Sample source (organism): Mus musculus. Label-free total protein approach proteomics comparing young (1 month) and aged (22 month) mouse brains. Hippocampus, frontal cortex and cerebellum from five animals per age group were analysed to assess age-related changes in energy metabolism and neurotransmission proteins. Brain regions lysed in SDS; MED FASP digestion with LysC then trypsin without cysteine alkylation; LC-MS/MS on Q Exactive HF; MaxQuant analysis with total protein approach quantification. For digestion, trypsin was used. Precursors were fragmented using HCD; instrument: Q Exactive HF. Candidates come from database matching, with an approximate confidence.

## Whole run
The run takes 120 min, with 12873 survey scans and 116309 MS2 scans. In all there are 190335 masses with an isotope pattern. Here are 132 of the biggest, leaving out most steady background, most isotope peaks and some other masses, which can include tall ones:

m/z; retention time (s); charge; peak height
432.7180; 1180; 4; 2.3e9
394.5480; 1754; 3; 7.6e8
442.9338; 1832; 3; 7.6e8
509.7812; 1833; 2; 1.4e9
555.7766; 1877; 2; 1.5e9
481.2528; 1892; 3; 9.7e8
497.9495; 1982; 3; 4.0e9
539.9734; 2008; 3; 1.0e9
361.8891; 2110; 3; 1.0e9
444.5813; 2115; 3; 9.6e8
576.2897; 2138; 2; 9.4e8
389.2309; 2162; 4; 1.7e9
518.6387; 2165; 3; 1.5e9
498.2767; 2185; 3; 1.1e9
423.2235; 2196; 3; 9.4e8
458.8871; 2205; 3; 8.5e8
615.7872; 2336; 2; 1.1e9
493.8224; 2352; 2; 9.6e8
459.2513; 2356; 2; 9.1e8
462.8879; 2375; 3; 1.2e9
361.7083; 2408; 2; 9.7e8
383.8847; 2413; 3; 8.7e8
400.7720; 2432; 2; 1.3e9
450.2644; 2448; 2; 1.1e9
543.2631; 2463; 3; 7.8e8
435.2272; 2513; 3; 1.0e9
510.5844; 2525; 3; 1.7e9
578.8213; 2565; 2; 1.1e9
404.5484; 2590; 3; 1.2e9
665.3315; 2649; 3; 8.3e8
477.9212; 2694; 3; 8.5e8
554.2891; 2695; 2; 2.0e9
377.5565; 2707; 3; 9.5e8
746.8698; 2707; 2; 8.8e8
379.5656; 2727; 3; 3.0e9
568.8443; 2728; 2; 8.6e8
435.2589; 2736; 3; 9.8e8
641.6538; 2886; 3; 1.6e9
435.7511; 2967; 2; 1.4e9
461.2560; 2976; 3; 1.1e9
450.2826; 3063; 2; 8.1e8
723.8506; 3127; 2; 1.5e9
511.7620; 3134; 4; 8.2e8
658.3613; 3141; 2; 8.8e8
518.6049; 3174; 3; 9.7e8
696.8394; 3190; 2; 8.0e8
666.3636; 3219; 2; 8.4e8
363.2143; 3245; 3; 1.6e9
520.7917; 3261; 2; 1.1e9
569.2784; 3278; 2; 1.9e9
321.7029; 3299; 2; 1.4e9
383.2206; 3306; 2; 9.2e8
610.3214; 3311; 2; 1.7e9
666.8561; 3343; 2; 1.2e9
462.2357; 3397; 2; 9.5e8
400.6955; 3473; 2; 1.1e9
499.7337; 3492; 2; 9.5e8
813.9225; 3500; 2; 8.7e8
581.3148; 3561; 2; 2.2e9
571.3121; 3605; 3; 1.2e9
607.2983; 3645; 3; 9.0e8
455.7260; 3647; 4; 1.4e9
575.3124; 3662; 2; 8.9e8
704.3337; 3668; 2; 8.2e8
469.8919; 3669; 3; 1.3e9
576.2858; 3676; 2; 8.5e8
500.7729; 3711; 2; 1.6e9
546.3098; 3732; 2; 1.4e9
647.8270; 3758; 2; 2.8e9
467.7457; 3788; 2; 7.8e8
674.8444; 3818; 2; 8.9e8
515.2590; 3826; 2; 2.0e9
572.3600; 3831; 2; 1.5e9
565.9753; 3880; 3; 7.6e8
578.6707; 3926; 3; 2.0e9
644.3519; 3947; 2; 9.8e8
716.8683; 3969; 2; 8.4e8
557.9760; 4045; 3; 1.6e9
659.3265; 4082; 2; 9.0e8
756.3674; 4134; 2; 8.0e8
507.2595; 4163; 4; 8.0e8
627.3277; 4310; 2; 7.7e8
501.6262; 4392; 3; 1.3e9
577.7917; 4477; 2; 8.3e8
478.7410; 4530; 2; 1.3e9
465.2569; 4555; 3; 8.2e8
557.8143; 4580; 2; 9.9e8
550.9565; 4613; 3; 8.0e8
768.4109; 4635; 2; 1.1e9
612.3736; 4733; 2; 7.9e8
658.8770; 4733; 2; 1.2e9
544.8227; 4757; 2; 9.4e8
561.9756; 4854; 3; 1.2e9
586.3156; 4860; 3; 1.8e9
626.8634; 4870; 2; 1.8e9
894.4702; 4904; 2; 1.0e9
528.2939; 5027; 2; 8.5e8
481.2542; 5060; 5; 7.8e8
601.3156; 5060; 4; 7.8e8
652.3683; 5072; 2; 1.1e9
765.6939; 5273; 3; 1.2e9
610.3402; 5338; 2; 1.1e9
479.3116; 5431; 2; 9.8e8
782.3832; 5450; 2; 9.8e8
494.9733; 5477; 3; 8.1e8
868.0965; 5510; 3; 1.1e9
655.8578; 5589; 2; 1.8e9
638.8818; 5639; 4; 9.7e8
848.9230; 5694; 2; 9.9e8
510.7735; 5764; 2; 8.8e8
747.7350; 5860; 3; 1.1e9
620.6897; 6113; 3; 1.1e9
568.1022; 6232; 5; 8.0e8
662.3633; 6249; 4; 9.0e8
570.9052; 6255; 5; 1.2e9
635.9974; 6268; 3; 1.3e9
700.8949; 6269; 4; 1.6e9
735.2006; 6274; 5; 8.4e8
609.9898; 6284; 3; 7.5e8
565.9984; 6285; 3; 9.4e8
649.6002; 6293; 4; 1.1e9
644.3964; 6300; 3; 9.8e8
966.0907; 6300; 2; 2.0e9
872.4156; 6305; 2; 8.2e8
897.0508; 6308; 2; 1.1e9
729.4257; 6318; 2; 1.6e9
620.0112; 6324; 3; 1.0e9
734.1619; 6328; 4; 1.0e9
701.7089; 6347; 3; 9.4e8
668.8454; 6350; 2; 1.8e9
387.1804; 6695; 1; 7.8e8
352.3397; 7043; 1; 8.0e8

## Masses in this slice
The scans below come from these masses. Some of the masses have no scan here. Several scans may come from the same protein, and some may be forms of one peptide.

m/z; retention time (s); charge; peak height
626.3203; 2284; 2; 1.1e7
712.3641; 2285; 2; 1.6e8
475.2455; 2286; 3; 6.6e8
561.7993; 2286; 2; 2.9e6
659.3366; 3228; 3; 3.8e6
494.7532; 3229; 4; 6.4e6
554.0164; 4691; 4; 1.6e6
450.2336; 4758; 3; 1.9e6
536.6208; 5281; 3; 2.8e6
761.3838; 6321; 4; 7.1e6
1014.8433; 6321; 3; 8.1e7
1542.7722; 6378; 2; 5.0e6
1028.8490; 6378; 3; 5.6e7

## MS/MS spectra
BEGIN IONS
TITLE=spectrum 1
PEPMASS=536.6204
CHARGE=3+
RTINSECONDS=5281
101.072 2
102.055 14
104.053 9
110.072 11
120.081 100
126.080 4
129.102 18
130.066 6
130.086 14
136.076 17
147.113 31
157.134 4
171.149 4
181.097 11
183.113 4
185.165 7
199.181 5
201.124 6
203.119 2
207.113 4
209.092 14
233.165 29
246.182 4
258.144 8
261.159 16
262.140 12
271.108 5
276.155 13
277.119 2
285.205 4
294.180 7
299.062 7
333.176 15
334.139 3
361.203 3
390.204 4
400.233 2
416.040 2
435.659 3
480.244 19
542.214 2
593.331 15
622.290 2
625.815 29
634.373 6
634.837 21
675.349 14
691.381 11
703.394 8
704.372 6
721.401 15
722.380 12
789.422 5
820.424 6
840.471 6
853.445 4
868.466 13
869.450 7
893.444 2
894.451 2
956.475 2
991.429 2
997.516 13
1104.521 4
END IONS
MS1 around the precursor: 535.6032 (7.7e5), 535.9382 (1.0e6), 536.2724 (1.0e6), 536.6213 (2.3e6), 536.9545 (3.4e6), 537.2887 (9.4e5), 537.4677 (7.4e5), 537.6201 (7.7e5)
Peptide call: EPLGRVSFELFADK - high
Source protein: Peptidyl-prolyl cis-trans isomerase A (Ppia, P17742)
Peak assignments: 102.055 a1, 120.081 Imm-F, 129.102 y1-18, 130.086 y1-17, 147.113 y1, 209.092 b2-18, 233.165 internal LF-28, 261.159 internal LF, 262.140 y2, 277.119 internal FE, 333.176 y3, 334.139 internal FAD, 361.203 b7-18(2+), 390.204 internal FEL, 400.233 internal GRVS, 480.244 y4, 593.331 y5, 634.373 b6-18, 634.837 y11(2+), 691.381 y12(2+), 704.372 y6-18, 721.401 b7-18, 722.380 y6, 868.466 b8-18, 869.450 y7, 956.475 y8, 997.516 b9-18

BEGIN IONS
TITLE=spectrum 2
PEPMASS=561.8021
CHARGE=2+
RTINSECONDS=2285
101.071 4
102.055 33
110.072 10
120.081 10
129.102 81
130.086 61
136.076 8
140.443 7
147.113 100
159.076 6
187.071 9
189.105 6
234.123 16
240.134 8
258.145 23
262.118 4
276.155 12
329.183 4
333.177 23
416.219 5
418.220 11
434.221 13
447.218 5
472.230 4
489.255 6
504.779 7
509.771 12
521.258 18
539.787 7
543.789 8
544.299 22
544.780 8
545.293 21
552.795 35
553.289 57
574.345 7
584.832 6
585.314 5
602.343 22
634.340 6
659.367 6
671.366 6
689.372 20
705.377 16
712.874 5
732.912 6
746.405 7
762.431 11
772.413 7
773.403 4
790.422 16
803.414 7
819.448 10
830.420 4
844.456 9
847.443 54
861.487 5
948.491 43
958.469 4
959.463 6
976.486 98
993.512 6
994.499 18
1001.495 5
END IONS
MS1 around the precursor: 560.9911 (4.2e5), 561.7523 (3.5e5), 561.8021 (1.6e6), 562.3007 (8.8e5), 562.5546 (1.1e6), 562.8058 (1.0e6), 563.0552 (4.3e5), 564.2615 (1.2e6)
Peptide call: NFRALSTGEK - high
Source protein: Peptidyl-prolyl cis-trans isomerase A (Ppia, P17742)
Peak assignments: 102.055 Imm-E, 120.081 Imm-F, 129.102 y1-18, 130.086 y1-17, 147.113 y1, 159.076 internal TG, 187.071 internal GE, 234.123 a2, 258.145 y2-18, 262.118 b2, 276.155 y2, 333.177 y3, 416.219 y4-18, 418.220 b3, 434.221 y4, 472.230 b4-17, 489.255 b4, 504.779 y9(2+), 521.258 y5, 552.795 parent-18(2+), 553.289 parent-17(2+), 574.345 a5, 585.314 b5-17, 602.343 b5, 634.340 y6, 671.366 b6-18, 689.372 b6, 705.377 y7, 762.431 a7, 772.413 b7-18, 773.403 b7-17, 790.422 b7, 819.448 a8, 830.420 b8-17, 844.456 y8-17, 847.443 b8, 861.487 y8, 948.491 a9, 958.469 b9-18, 959.463 b9-17, 976.486 b9

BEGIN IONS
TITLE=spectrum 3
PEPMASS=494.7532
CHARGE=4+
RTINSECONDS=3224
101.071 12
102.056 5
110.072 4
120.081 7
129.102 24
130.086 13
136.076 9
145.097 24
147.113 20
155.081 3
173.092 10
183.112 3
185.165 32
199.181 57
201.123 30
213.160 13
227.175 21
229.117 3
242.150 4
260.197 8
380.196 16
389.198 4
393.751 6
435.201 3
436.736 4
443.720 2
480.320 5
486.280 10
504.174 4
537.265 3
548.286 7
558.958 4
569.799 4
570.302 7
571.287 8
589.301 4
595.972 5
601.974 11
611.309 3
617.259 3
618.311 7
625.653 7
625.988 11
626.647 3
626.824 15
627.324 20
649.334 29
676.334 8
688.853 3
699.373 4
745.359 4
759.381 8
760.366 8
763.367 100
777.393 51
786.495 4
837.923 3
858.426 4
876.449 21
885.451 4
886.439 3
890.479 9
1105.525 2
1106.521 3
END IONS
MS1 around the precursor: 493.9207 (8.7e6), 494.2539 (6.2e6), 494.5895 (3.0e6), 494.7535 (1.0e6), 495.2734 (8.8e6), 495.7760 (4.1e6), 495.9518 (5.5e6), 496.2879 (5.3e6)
Peptide call: TAENFRALSTGEKGFGYK - fairly high
Source protein: Peptidyl-prolyl cis-trans isomerase A (Ppia, P17742)
Peak assignments: 102.056 Imm-E, 120.081 Imm-F, 129.102 y1-18, 130.086 y1-17, 136.076 Imm-Y, 145.097 a2, 147.113 y1, 155.081 b2-18, 173.092 b2, 443.720 b8-17(2+), 537.265 y10(2+), 558.958 y15(3+), 571.287 y5, 601.974 y16(3+), 625.653 y17(3+), 625.988 y17(3+) isotope, 699.373 y6, 837.923 y15(2+), 885.451 y8, 886.439 b8-17

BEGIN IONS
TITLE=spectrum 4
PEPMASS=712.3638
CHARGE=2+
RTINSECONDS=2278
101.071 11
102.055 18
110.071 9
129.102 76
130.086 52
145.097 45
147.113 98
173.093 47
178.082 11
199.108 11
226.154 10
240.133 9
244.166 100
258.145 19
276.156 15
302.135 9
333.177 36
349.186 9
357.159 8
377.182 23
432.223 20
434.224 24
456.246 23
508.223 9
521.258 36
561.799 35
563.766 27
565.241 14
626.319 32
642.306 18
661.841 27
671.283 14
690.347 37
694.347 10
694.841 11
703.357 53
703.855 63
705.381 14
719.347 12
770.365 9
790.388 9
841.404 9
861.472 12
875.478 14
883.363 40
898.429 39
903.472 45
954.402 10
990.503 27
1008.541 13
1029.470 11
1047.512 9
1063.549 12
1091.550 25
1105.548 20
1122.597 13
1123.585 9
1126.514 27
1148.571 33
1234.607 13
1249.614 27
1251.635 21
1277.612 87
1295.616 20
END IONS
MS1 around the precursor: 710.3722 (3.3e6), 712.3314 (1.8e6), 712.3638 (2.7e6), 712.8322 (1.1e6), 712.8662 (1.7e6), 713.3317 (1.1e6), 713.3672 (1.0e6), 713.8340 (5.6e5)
Relative to scan 2, this peptide measures about 301.12 Da heavier. The two peak together, so the shorter may have broken off the longer in the ion source. The peaks in common include that scan's y1, y2, y3, y4, y5, y7 and y8. Shifted by that mass: that scan's b3 to 719.347 (b6 here), b4 to 790.388 (b7 here), b5 to 903.472 (b8 here), b6 to 990.503 (b9 here), b7 to 1091.550 (b10 here).
Peptide call: TAENFRALSTGEK - high
Source protein: Peptidyl-prolyl cis-trans isomerase A (Ppia, P17742)
Peak assignments: 102.055 Imm-E, 129.102 y1-18, 130.086 y1-17, 145.097 a2, 147.113 y1, 173.093 b2, 258.145 y2-18, 276.156 y2, 302.135 b3, 333.177 y3, 434.224 y4, 521.258 y5, 561.799 y10(2+), 626.319 y11(2+), 661.841 y12(2+), 703.357 parent-18(2+), 703.855 parent-17(2+), 705.381 y7, 719.347 b6, 790.388 b7, 861.472 y8, 875.478 a8, 903.472 b8, 990.503 b9, 1008.541 y9, 1063.549 a10, 1091.550 b10, 1122.597 y10, 1148.571 b11, 1234.607 y11-17, 1249.614 a12, 1251.635 y11, 1277.612 b12

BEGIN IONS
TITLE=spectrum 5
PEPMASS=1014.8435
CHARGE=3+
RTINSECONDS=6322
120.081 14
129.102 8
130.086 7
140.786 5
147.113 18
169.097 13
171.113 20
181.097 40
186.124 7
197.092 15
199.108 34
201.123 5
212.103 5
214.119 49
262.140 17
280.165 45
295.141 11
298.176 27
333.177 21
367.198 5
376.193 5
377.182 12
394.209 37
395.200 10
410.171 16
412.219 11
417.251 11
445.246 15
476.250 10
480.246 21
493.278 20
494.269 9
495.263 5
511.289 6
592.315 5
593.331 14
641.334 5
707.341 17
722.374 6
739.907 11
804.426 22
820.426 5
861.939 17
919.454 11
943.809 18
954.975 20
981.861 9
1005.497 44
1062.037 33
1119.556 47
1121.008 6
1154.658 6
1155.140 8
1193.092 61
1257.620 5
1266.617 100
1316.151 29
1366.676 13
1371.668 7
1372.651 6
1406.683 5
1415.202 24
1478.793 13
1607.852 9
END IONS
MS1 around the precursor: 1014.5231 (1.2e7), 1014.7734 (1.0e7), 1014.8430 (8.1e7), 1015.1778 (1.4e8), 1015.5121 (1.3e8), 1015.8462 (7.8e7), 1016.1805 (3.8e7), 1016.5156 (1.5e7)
Against scan 1, this peptide measures about 1434.67 Da heavier. Shared peaks include that scan's y1, y2, y3, y4, y5 and y6.
Peptide call: VNPTVFFDITADDEPLGRVSFELFADK - high
Source protein: Peptidyl-prolyl cis-trans isomerase A (Ppia, P17742)
Peak assignments: 120.081 Imm-F, 129.102 y1-18, 130.086 y1-17, 147.113 y1, 171.113 internal LG, 181.097 internal PT-18, 186.124 a2, 197.092 b2-17, 199.108 internal PT, 201.123 internal TV, 212.103 internal NP, 214.119 b2, 262.140 y2, 280.165 internal PTV-18, 298.176 internal PTV, 333.177 y3, 394.209 b4-18, 410.171 internal FFD, 412.219 b4, 445.246 internal PTVF, 480.246 y4, 493.278 b5-18, 495.263 internal TVFF, 511.289 b5, 592.315 internal PTVFF, 593.331 y5, 641.334 b6-17, 707.341 internal PTVFFD, 722.374 y6, 739.907 y13(2+), 804.426 y14(2+), 861.939 y15(2+), 919.454 y16(2+), 943.809 y25(3+), 954.975 y17(2+), 1005.497 y18(2+), 1062.037 y19(2+), 1119.556 y20(2+), 1193.092 y21(2+), 1257.620 y22-18(2+), 1266.617 y22(2+), 1316.151 y23(2+), 1366.676 y24(2+), 1406.683 y25-17(2+), 1415.202 y25(2+), 1478.793 y13, 1607.852 y14

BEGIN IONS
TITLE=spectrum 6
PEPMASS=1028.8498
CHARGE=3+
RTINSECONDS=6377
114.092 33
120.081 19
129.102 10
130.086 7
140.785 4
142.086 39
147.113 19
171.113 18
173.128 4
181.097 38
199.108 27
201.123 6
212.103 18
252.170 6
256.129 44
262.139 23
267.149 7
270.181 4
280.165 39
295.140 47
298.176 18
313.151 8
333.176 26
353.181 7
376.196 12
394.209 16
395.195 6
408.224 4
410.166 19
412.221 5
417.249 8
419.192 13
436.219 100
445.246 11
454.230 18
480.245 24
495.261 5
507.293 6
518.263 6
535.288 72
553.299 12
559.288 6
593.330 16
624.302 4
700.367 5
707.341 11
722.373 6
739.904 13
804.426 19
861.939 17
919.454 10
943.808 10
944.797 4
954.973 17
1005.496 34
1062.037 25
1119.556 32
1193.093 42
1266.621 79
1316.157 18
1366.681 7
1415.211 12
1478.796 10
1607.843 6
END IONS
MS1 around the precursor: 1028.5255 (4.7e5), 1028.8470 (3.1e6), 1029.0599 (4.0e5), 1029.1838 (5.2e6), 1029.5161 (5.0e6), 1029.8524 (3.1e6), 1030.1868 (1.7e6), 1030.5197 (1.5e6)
Compared with scan 5, this peptide measures about 42.02 Da heavier. The peaks in common include that scan's y19(2+), y20(2+), y21(2+), y22(2+), y23(2+), y24(2+), y25(2+) and y25(3+). Shifted by that mass: scan 5's b4 to 454.230, b5 to 553.299.
Peptide call: (+42.01)-VNPTVFFDITADDEPLGRVSFELFADK - high
Source protein: Peptidyl-prolyl cis-trans isomerase A (Ppia, P17742)
Peak assignments: 114.092 a1, 120.081 Imm-F, 129.102 y1-18, 130.086 y1-17, 142.086 b1, 147.113 y1, 171.113 internal LG, 173.128 internal TV-28, 181.097 internal PT-18, 199.108 internal PT, 201.123 internal TV, 212.103 internal NP, 256.129 b2, 262.139 y2, 280.165 internal PTV-18, 295.140 internal NPT-18, 298.176 internal PTV, 313.151 internal NPT, 333.176 y3, 353.181 b3, 412.221 internal NPTV, 436.219 b4-18, 445.246 internal PTVF, 454.230 b4, 480.245 y4, 495.261 internal TVFF, 535.288 b5-18, 553.299 b5, 593.330 y5, 700.367 b6, 707.341 internal PTVFFD, 722.373 y6, 739.904 y13(2+), 804.426 y14(2+), 861.939 y15(2+), 919.454 y16(2+), 943.808 y25(3+), 954.973 y17(2+), 1005.496 y18(2+), 1062.037 y19(2+), 1119.556 y20(2+), 1193.093 y21(2+), 1266.621 y22(2+), 1316.157 y23(2+), 1366.681 y24(2+), 1415.211 y25(2+), 1478.796 y13, 1607.843 y14

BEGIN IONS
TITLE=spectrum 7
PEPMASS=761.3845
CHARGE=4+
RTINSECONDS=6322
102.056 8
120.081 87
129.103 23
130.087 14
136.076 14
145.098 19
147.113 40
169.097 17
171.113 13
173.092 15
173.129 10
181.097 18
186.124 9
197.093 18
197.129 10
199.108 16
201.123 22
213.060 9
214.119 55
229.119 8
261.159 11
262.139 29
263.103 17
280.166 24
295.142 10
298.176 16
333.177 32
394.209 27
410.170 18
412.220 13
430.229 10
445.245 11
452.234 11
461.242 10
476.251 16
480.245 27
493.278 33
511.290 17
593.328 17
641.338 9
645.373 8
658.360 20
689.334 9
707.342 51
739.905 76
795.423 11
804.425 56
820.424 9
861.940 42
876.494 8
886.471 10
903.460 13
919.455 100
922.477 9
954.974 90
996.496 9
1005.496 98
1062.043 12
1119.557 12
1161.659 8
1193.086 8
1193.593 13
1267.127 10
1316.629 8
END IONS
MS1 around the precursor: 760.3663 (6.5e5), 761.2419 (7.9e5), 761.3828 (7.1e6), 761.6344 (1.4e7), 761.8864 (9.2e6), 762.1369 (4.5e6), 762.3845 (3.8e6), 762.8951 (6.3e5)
Same neutral mass as scan 5, at another charge and at about the same time. Recurring here: that scan's y14(2+), y15(2+), y16(2+), y17(2+), y18(2+), y19(2+), y20(2+) and y21(2+).
Peptide call: VNPTVFFDITADDEPLGRVSFELFADK - high
Source protein: Peptidyl-prolyl cis-trans isomerase A (Ppia, P17742)
Peak assignments: 102.056 Imm-E, 120.081 Imm-F, 129.103 y1-18, 130.087 y1-17, 145.098 internal TA-28, 147.113 y1, 171.113 internal LG, 173.092 internal TA, 173.129 internal TV-28, 181.097 internal PT-18, 186.124 a2, 197.093 b2-17, 199.108 internal PT, 201.123 internal TV, 214.119 b2, 229.119 internal DI, 261.159 internal LF, 262.139 y2, 263.103 internal FD, 280.166 internal PTV-18, 295.142 internal FF, 298.176 internal PTV, 333.177 y3, 394.209 b4-18, 410.170 internal FFD, 412.220 b4, 445.245 internal PTVF, 461.242 internal ELFA, 480.245 y4, 493.278 b5-18, 511.290 b5, 593.328 y5, 641.338 b6-17, 658.360 b6, 707.342 internal PTVFFD, 739.905 y13(2+), 795.423 y14-18(2+), 804.425 y14(2+), 861.940 y15(2+), 919.455 y16(2+), 954.974 y17(2+), 996.496 y18-18(2+), 1005.496 y18(2+), 1062.043 y19(2+), 1119.557 y20(2+), 1193.086 y21(2+), 1193.593 y21(2+) isotope

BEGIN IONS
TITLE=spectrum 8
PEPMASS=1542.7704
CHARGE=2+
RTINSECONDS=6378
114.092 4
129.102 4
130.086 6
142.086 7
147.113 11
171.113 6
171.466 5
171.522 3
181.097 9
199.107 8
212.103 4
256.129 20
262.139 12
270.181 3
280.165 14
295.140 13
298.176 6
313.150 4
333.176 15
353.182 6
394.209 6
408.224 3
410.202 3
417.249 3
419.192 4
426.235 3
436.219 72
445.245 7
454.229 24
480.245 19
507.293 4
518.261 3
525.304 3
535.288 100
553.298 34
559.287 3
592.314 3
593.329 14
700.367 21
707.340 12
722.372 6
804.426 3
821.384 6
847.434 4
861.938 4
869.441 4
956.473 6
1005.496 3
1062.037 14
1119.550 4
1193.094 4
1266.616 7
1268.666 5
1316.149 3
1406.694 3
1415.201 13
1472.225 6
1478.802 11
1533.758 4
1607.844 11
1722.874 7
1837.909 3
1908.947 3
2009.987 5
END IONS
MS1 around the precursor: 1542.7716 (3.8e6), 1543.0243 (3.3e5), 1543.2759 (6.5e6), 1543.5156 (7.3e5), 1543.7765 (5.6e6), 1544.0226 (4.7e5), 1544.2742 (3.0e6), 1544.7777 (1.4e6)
The same neutral mass as scan 6, in a different charge state and at about the same time. The peaks in common include scan 6's y15(2+), y18(2+), y19(2+), y20(2+), y21(2+), y22(2+), y23(2+) and y25(2+).
Peptide call: (+42.01)-VNPTVFFDITADDEPLGRVSFELFADK - high
Source protein: Peptidyl-prolyl cis-trans isomerase A (Ppia, P17742)
Peak assignments: 114.092 a1, 129.102 y1-18, 130.086 y1-17, 142.086 b1, 147.113 y1, 171.113 internal LG, 181.097 internal PT-18, 199.107 internal PT, 212.103 internal NP, 256.129 b2, 262.139 y2, 280.165 internal PTV-18, 295.140 internal NPT-18, 298.176 internal PTV, 313.150 internal NPT, 333.176 y3, 353.182 b3, 426.235 a4, 436.219 b4-18, 445.245 internal PTVF, 454.229 b4, 480.245 y4, 525.304 a5, 535.288 b5-18, 553.298 b5, 592.314 internal PTVFF, 593.329 y5, 700.367 b6, 707.340 internal PTVFFD, 722.372 y6, 804.426 y14(2+), 847.434 b7, 861.938 y15(2+), 869.441 y7, 956.473 y8, 1005.496 y18(2+), 1062.037 y19(2+), 1119.550 y20(2+), 1193.094 y21(2+), 1266.616 y22(2+), 1268.666 y11, 1316.149 y23(2+), 1406.694 y25-17(2+), 1415.201 y25(2+), 1472.225 y26(2+), 1478.802 y13, 1533.758 parent-18(2+), 1607.844 y14, 1722.874 y15, 1837.909 y16, 1908.947 y17, 2009.987 y18

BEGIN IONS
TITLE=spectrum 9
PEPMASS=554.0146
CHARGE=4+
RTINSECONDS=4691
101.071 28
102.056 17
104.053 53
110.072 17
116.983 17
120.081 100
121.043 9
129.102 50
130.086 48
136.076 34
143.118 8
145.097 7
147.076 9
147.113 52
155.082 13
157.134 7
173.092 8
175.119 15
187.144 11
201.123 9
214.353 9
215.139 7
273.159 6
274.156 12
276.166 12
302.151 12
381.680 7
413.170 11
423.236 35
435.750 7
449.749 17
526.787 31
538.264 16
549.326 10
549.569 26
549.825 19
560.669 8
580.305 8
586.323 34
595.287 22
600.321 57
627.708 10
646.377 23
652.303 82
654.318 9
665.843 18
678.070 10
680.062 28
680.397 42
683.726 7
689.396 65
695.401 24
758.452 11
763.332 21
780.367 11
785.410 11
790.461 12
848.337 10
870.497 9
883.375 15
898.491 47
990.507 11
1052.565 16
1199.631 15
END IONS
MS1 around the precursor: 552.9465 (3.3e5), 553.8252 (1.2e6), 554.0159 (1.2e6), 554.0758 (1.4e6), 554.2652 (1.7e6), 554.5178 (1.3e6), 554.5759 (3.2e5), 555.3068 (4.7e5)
Peptide call: GSSFHRIIPGFMCQGGDFTR - high
Source protein: Peptidyl-prolyl cis-trans isomerase A (Ppia, P17742)
Peak assignments: 101.071 Imm-Q, 104.053 Imm-M, 110.072 Imm-H, 120.081 Imm-F, 155.082 internal PG, 175.119 y1, 276.166 y2, 302.151 internal PGF, 381.680 y7-18(2+), 423.236 y3, 449.749 b8(2+), 526.787 b10(2+), 538.264 y4, 595.287 y5, 600.321 b11(2+), 652.303 y6, 654.318 b6-18, 665.843 b12(2+), 763.332 y7-17, 780.367 y7, 785.410 b7, 870.497 a8, 883.375 y8, 898.491 b8, 1052.565 b10, 1199.631 b11

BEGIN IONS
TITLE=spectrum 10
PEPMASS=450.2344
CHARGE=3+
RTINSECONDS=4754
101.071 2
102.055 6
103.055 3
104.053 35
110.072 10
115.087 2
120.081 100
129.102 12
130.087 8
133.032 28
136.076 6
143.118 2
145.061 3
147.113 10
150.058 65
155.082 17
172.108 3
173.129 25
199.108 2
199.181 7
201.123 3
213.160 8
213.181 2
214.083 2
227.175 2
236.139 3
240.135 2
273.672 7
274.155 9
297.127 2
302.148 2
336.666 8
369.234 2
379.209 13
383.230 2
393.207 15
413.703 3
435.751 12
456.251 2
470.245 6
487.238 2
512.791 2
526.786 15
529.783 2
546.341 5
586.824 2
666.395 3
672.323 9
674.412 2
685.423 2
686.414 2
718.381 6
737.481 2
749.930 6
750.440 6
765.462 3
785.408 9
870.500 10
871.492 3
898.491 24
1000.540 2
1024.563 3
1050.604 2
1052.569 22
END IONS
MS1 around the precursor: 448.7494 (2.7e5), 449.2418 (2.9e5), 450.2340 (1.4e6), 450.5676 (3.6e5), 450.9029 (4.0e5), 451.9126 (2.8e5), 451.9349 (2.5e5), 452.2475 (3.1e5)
Against scan 9, the neutral mass is about 864.35 Da lighter. Recurring here: that scan's b7, b8, b10 and b10(2+).
Peptide call: GSSFHRIIPGFM - high
Source protein: Peptidyl-prolyl cis-trans isomerase A (Ppia, P17742)
Peak assignments: 104.053 Imm-M, 110.072 Imm-H, 120.081 Imm-F, 145.061 b2, 150.058 y1, 155.082 internal PG, 199.181 internal II-28, 214.083 b3-18, 227.175 internal II, 297.127 y2, 302.148 internal PGF, 336.666 b6(2+), 393.207 b7(2+), 526.786 b10(2+), 672.323 b6, 785.408 b7, 870.500 a8, 898.491 b8, 1052.569 b10

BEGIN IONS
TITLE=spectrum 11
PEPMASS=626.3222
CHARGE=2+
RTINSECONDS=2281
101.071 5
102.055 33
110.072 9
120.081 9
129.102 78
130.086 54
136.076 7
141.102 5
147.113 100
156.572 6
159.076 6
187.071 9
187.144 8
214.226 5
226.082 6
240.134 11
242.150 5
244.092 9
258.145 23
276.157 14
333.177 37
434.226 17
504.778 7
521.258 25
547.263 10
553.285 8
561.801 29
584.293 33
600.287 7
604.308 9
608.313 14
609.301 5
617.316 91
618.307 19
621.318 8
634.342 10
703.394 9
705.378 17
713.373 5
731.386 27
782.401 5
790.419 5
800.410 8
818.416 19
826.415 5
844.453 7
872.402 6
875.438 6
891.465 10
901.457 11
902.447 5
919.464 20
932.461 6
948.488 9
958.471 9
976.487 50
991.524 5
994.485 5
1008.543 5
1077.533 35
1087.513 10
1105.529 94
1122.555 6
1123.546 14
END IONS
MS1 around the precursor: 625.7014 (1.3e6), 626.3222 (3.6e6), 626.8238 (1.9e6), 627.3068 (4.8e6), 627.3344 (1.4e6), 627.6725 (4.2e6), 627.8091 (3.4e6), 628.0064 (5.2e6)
Against scan 2, the neutral mass is about 129.04 Da heavier. The two peak together, so the shorter may have broken off the longer in the ion source. Recurring here: that scan's y1, y2, y3, y4, y5, y6, y7 and y9(2+). Moved by the same mass: scan 2's b3 to 547.263 (b4 here), b4 to 618.307 (b5 here), b5 to 731.386 (b6 here), b6 to 818.416 (b7 here), b7 to 919.464 (b8 here).
Peptide call: ENFRALSTGEK - high
Source protein: Peptidyl-prolyl cis-trans isomerase A (Ppia, P17742)
Peak assignments: 102.055 a1, 120.081 Imm-F, 129.102 y1-18, 130.086 y1-17, 147.113 y1, 159.076 internal TG, 187.071 internal GE, 226.082 b2-18, 244.092 b2, 258.145 y2-18, 276.157 y2, 333.177 y3, 434.226 y4, 504.778 y9(2+), 521.258 y5, 547.263 b4, 553.285 y10-17(2+), 561.801 y10(2+), 600.287 b5-18, 617.316 parent-18(2+), 618.307 b5, 634.342 y6, 703.394 a6, 705.378 y7, 713.373 b6-18, 731.386 b6, 790.419 a7, 800.410 b7-18, 818.416 b7, 844.453 y8-17, 891.465 a8, 901.457 b8-18, 919.464 b8, 948.488 a9, 958.471 b9-18, 976.487 b9, 991.524 y9-17, 1008.543 y9, 1077.533 a10, 1087.513 b10-18, 1105.529 b10

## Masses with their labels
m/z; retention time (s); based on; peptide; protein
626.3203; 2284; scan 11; ENFRALSTGEK; Ppia
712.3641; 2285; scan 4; TAENFRALSTGEK; Ppia
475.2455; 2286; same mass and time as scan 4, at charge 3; TAENFRALSTGEK; Ppia
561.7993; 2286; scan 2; NFRALSTGEK; Ppia
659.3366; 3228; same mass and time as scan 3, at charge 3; TAENFRALSTGEKGFGYK; Ppia
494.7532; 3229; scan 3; TAENFRALSTGEKGFGYK; Ppia
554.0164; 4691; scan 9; GSSFHRIIPGFMCQGGDFTR; Ppia
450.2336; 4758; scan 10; GSSFHRIIPGFM; Ppia
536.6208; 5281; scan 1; EPLGRVSFELFADK; Ppia
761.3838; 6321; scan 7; VNPTVFFDITADDEPLGRVSFELFADK; Ppia
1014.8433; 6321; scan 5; VNPTVFFDITADDEPLGRVSFELFADK; Ppia
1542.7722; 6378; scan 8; (+42.01)-VNPTVFFDITADDEPLGRVSFELFADK; Ppia
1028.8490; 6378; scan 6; (+42.01)-VNPTVFFDITADDEPLGRVSFELFADK; Ppia

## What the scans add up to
- Scans 1, 2, 3, 4, 5, 6, 7, 8, 9, 10 and 11: 8 peptides of Peptidyl-prolyl cis-trans isomerase A (Ppia, P17742). These scans cover residues 2-28 and 32-69 of its 164 residues.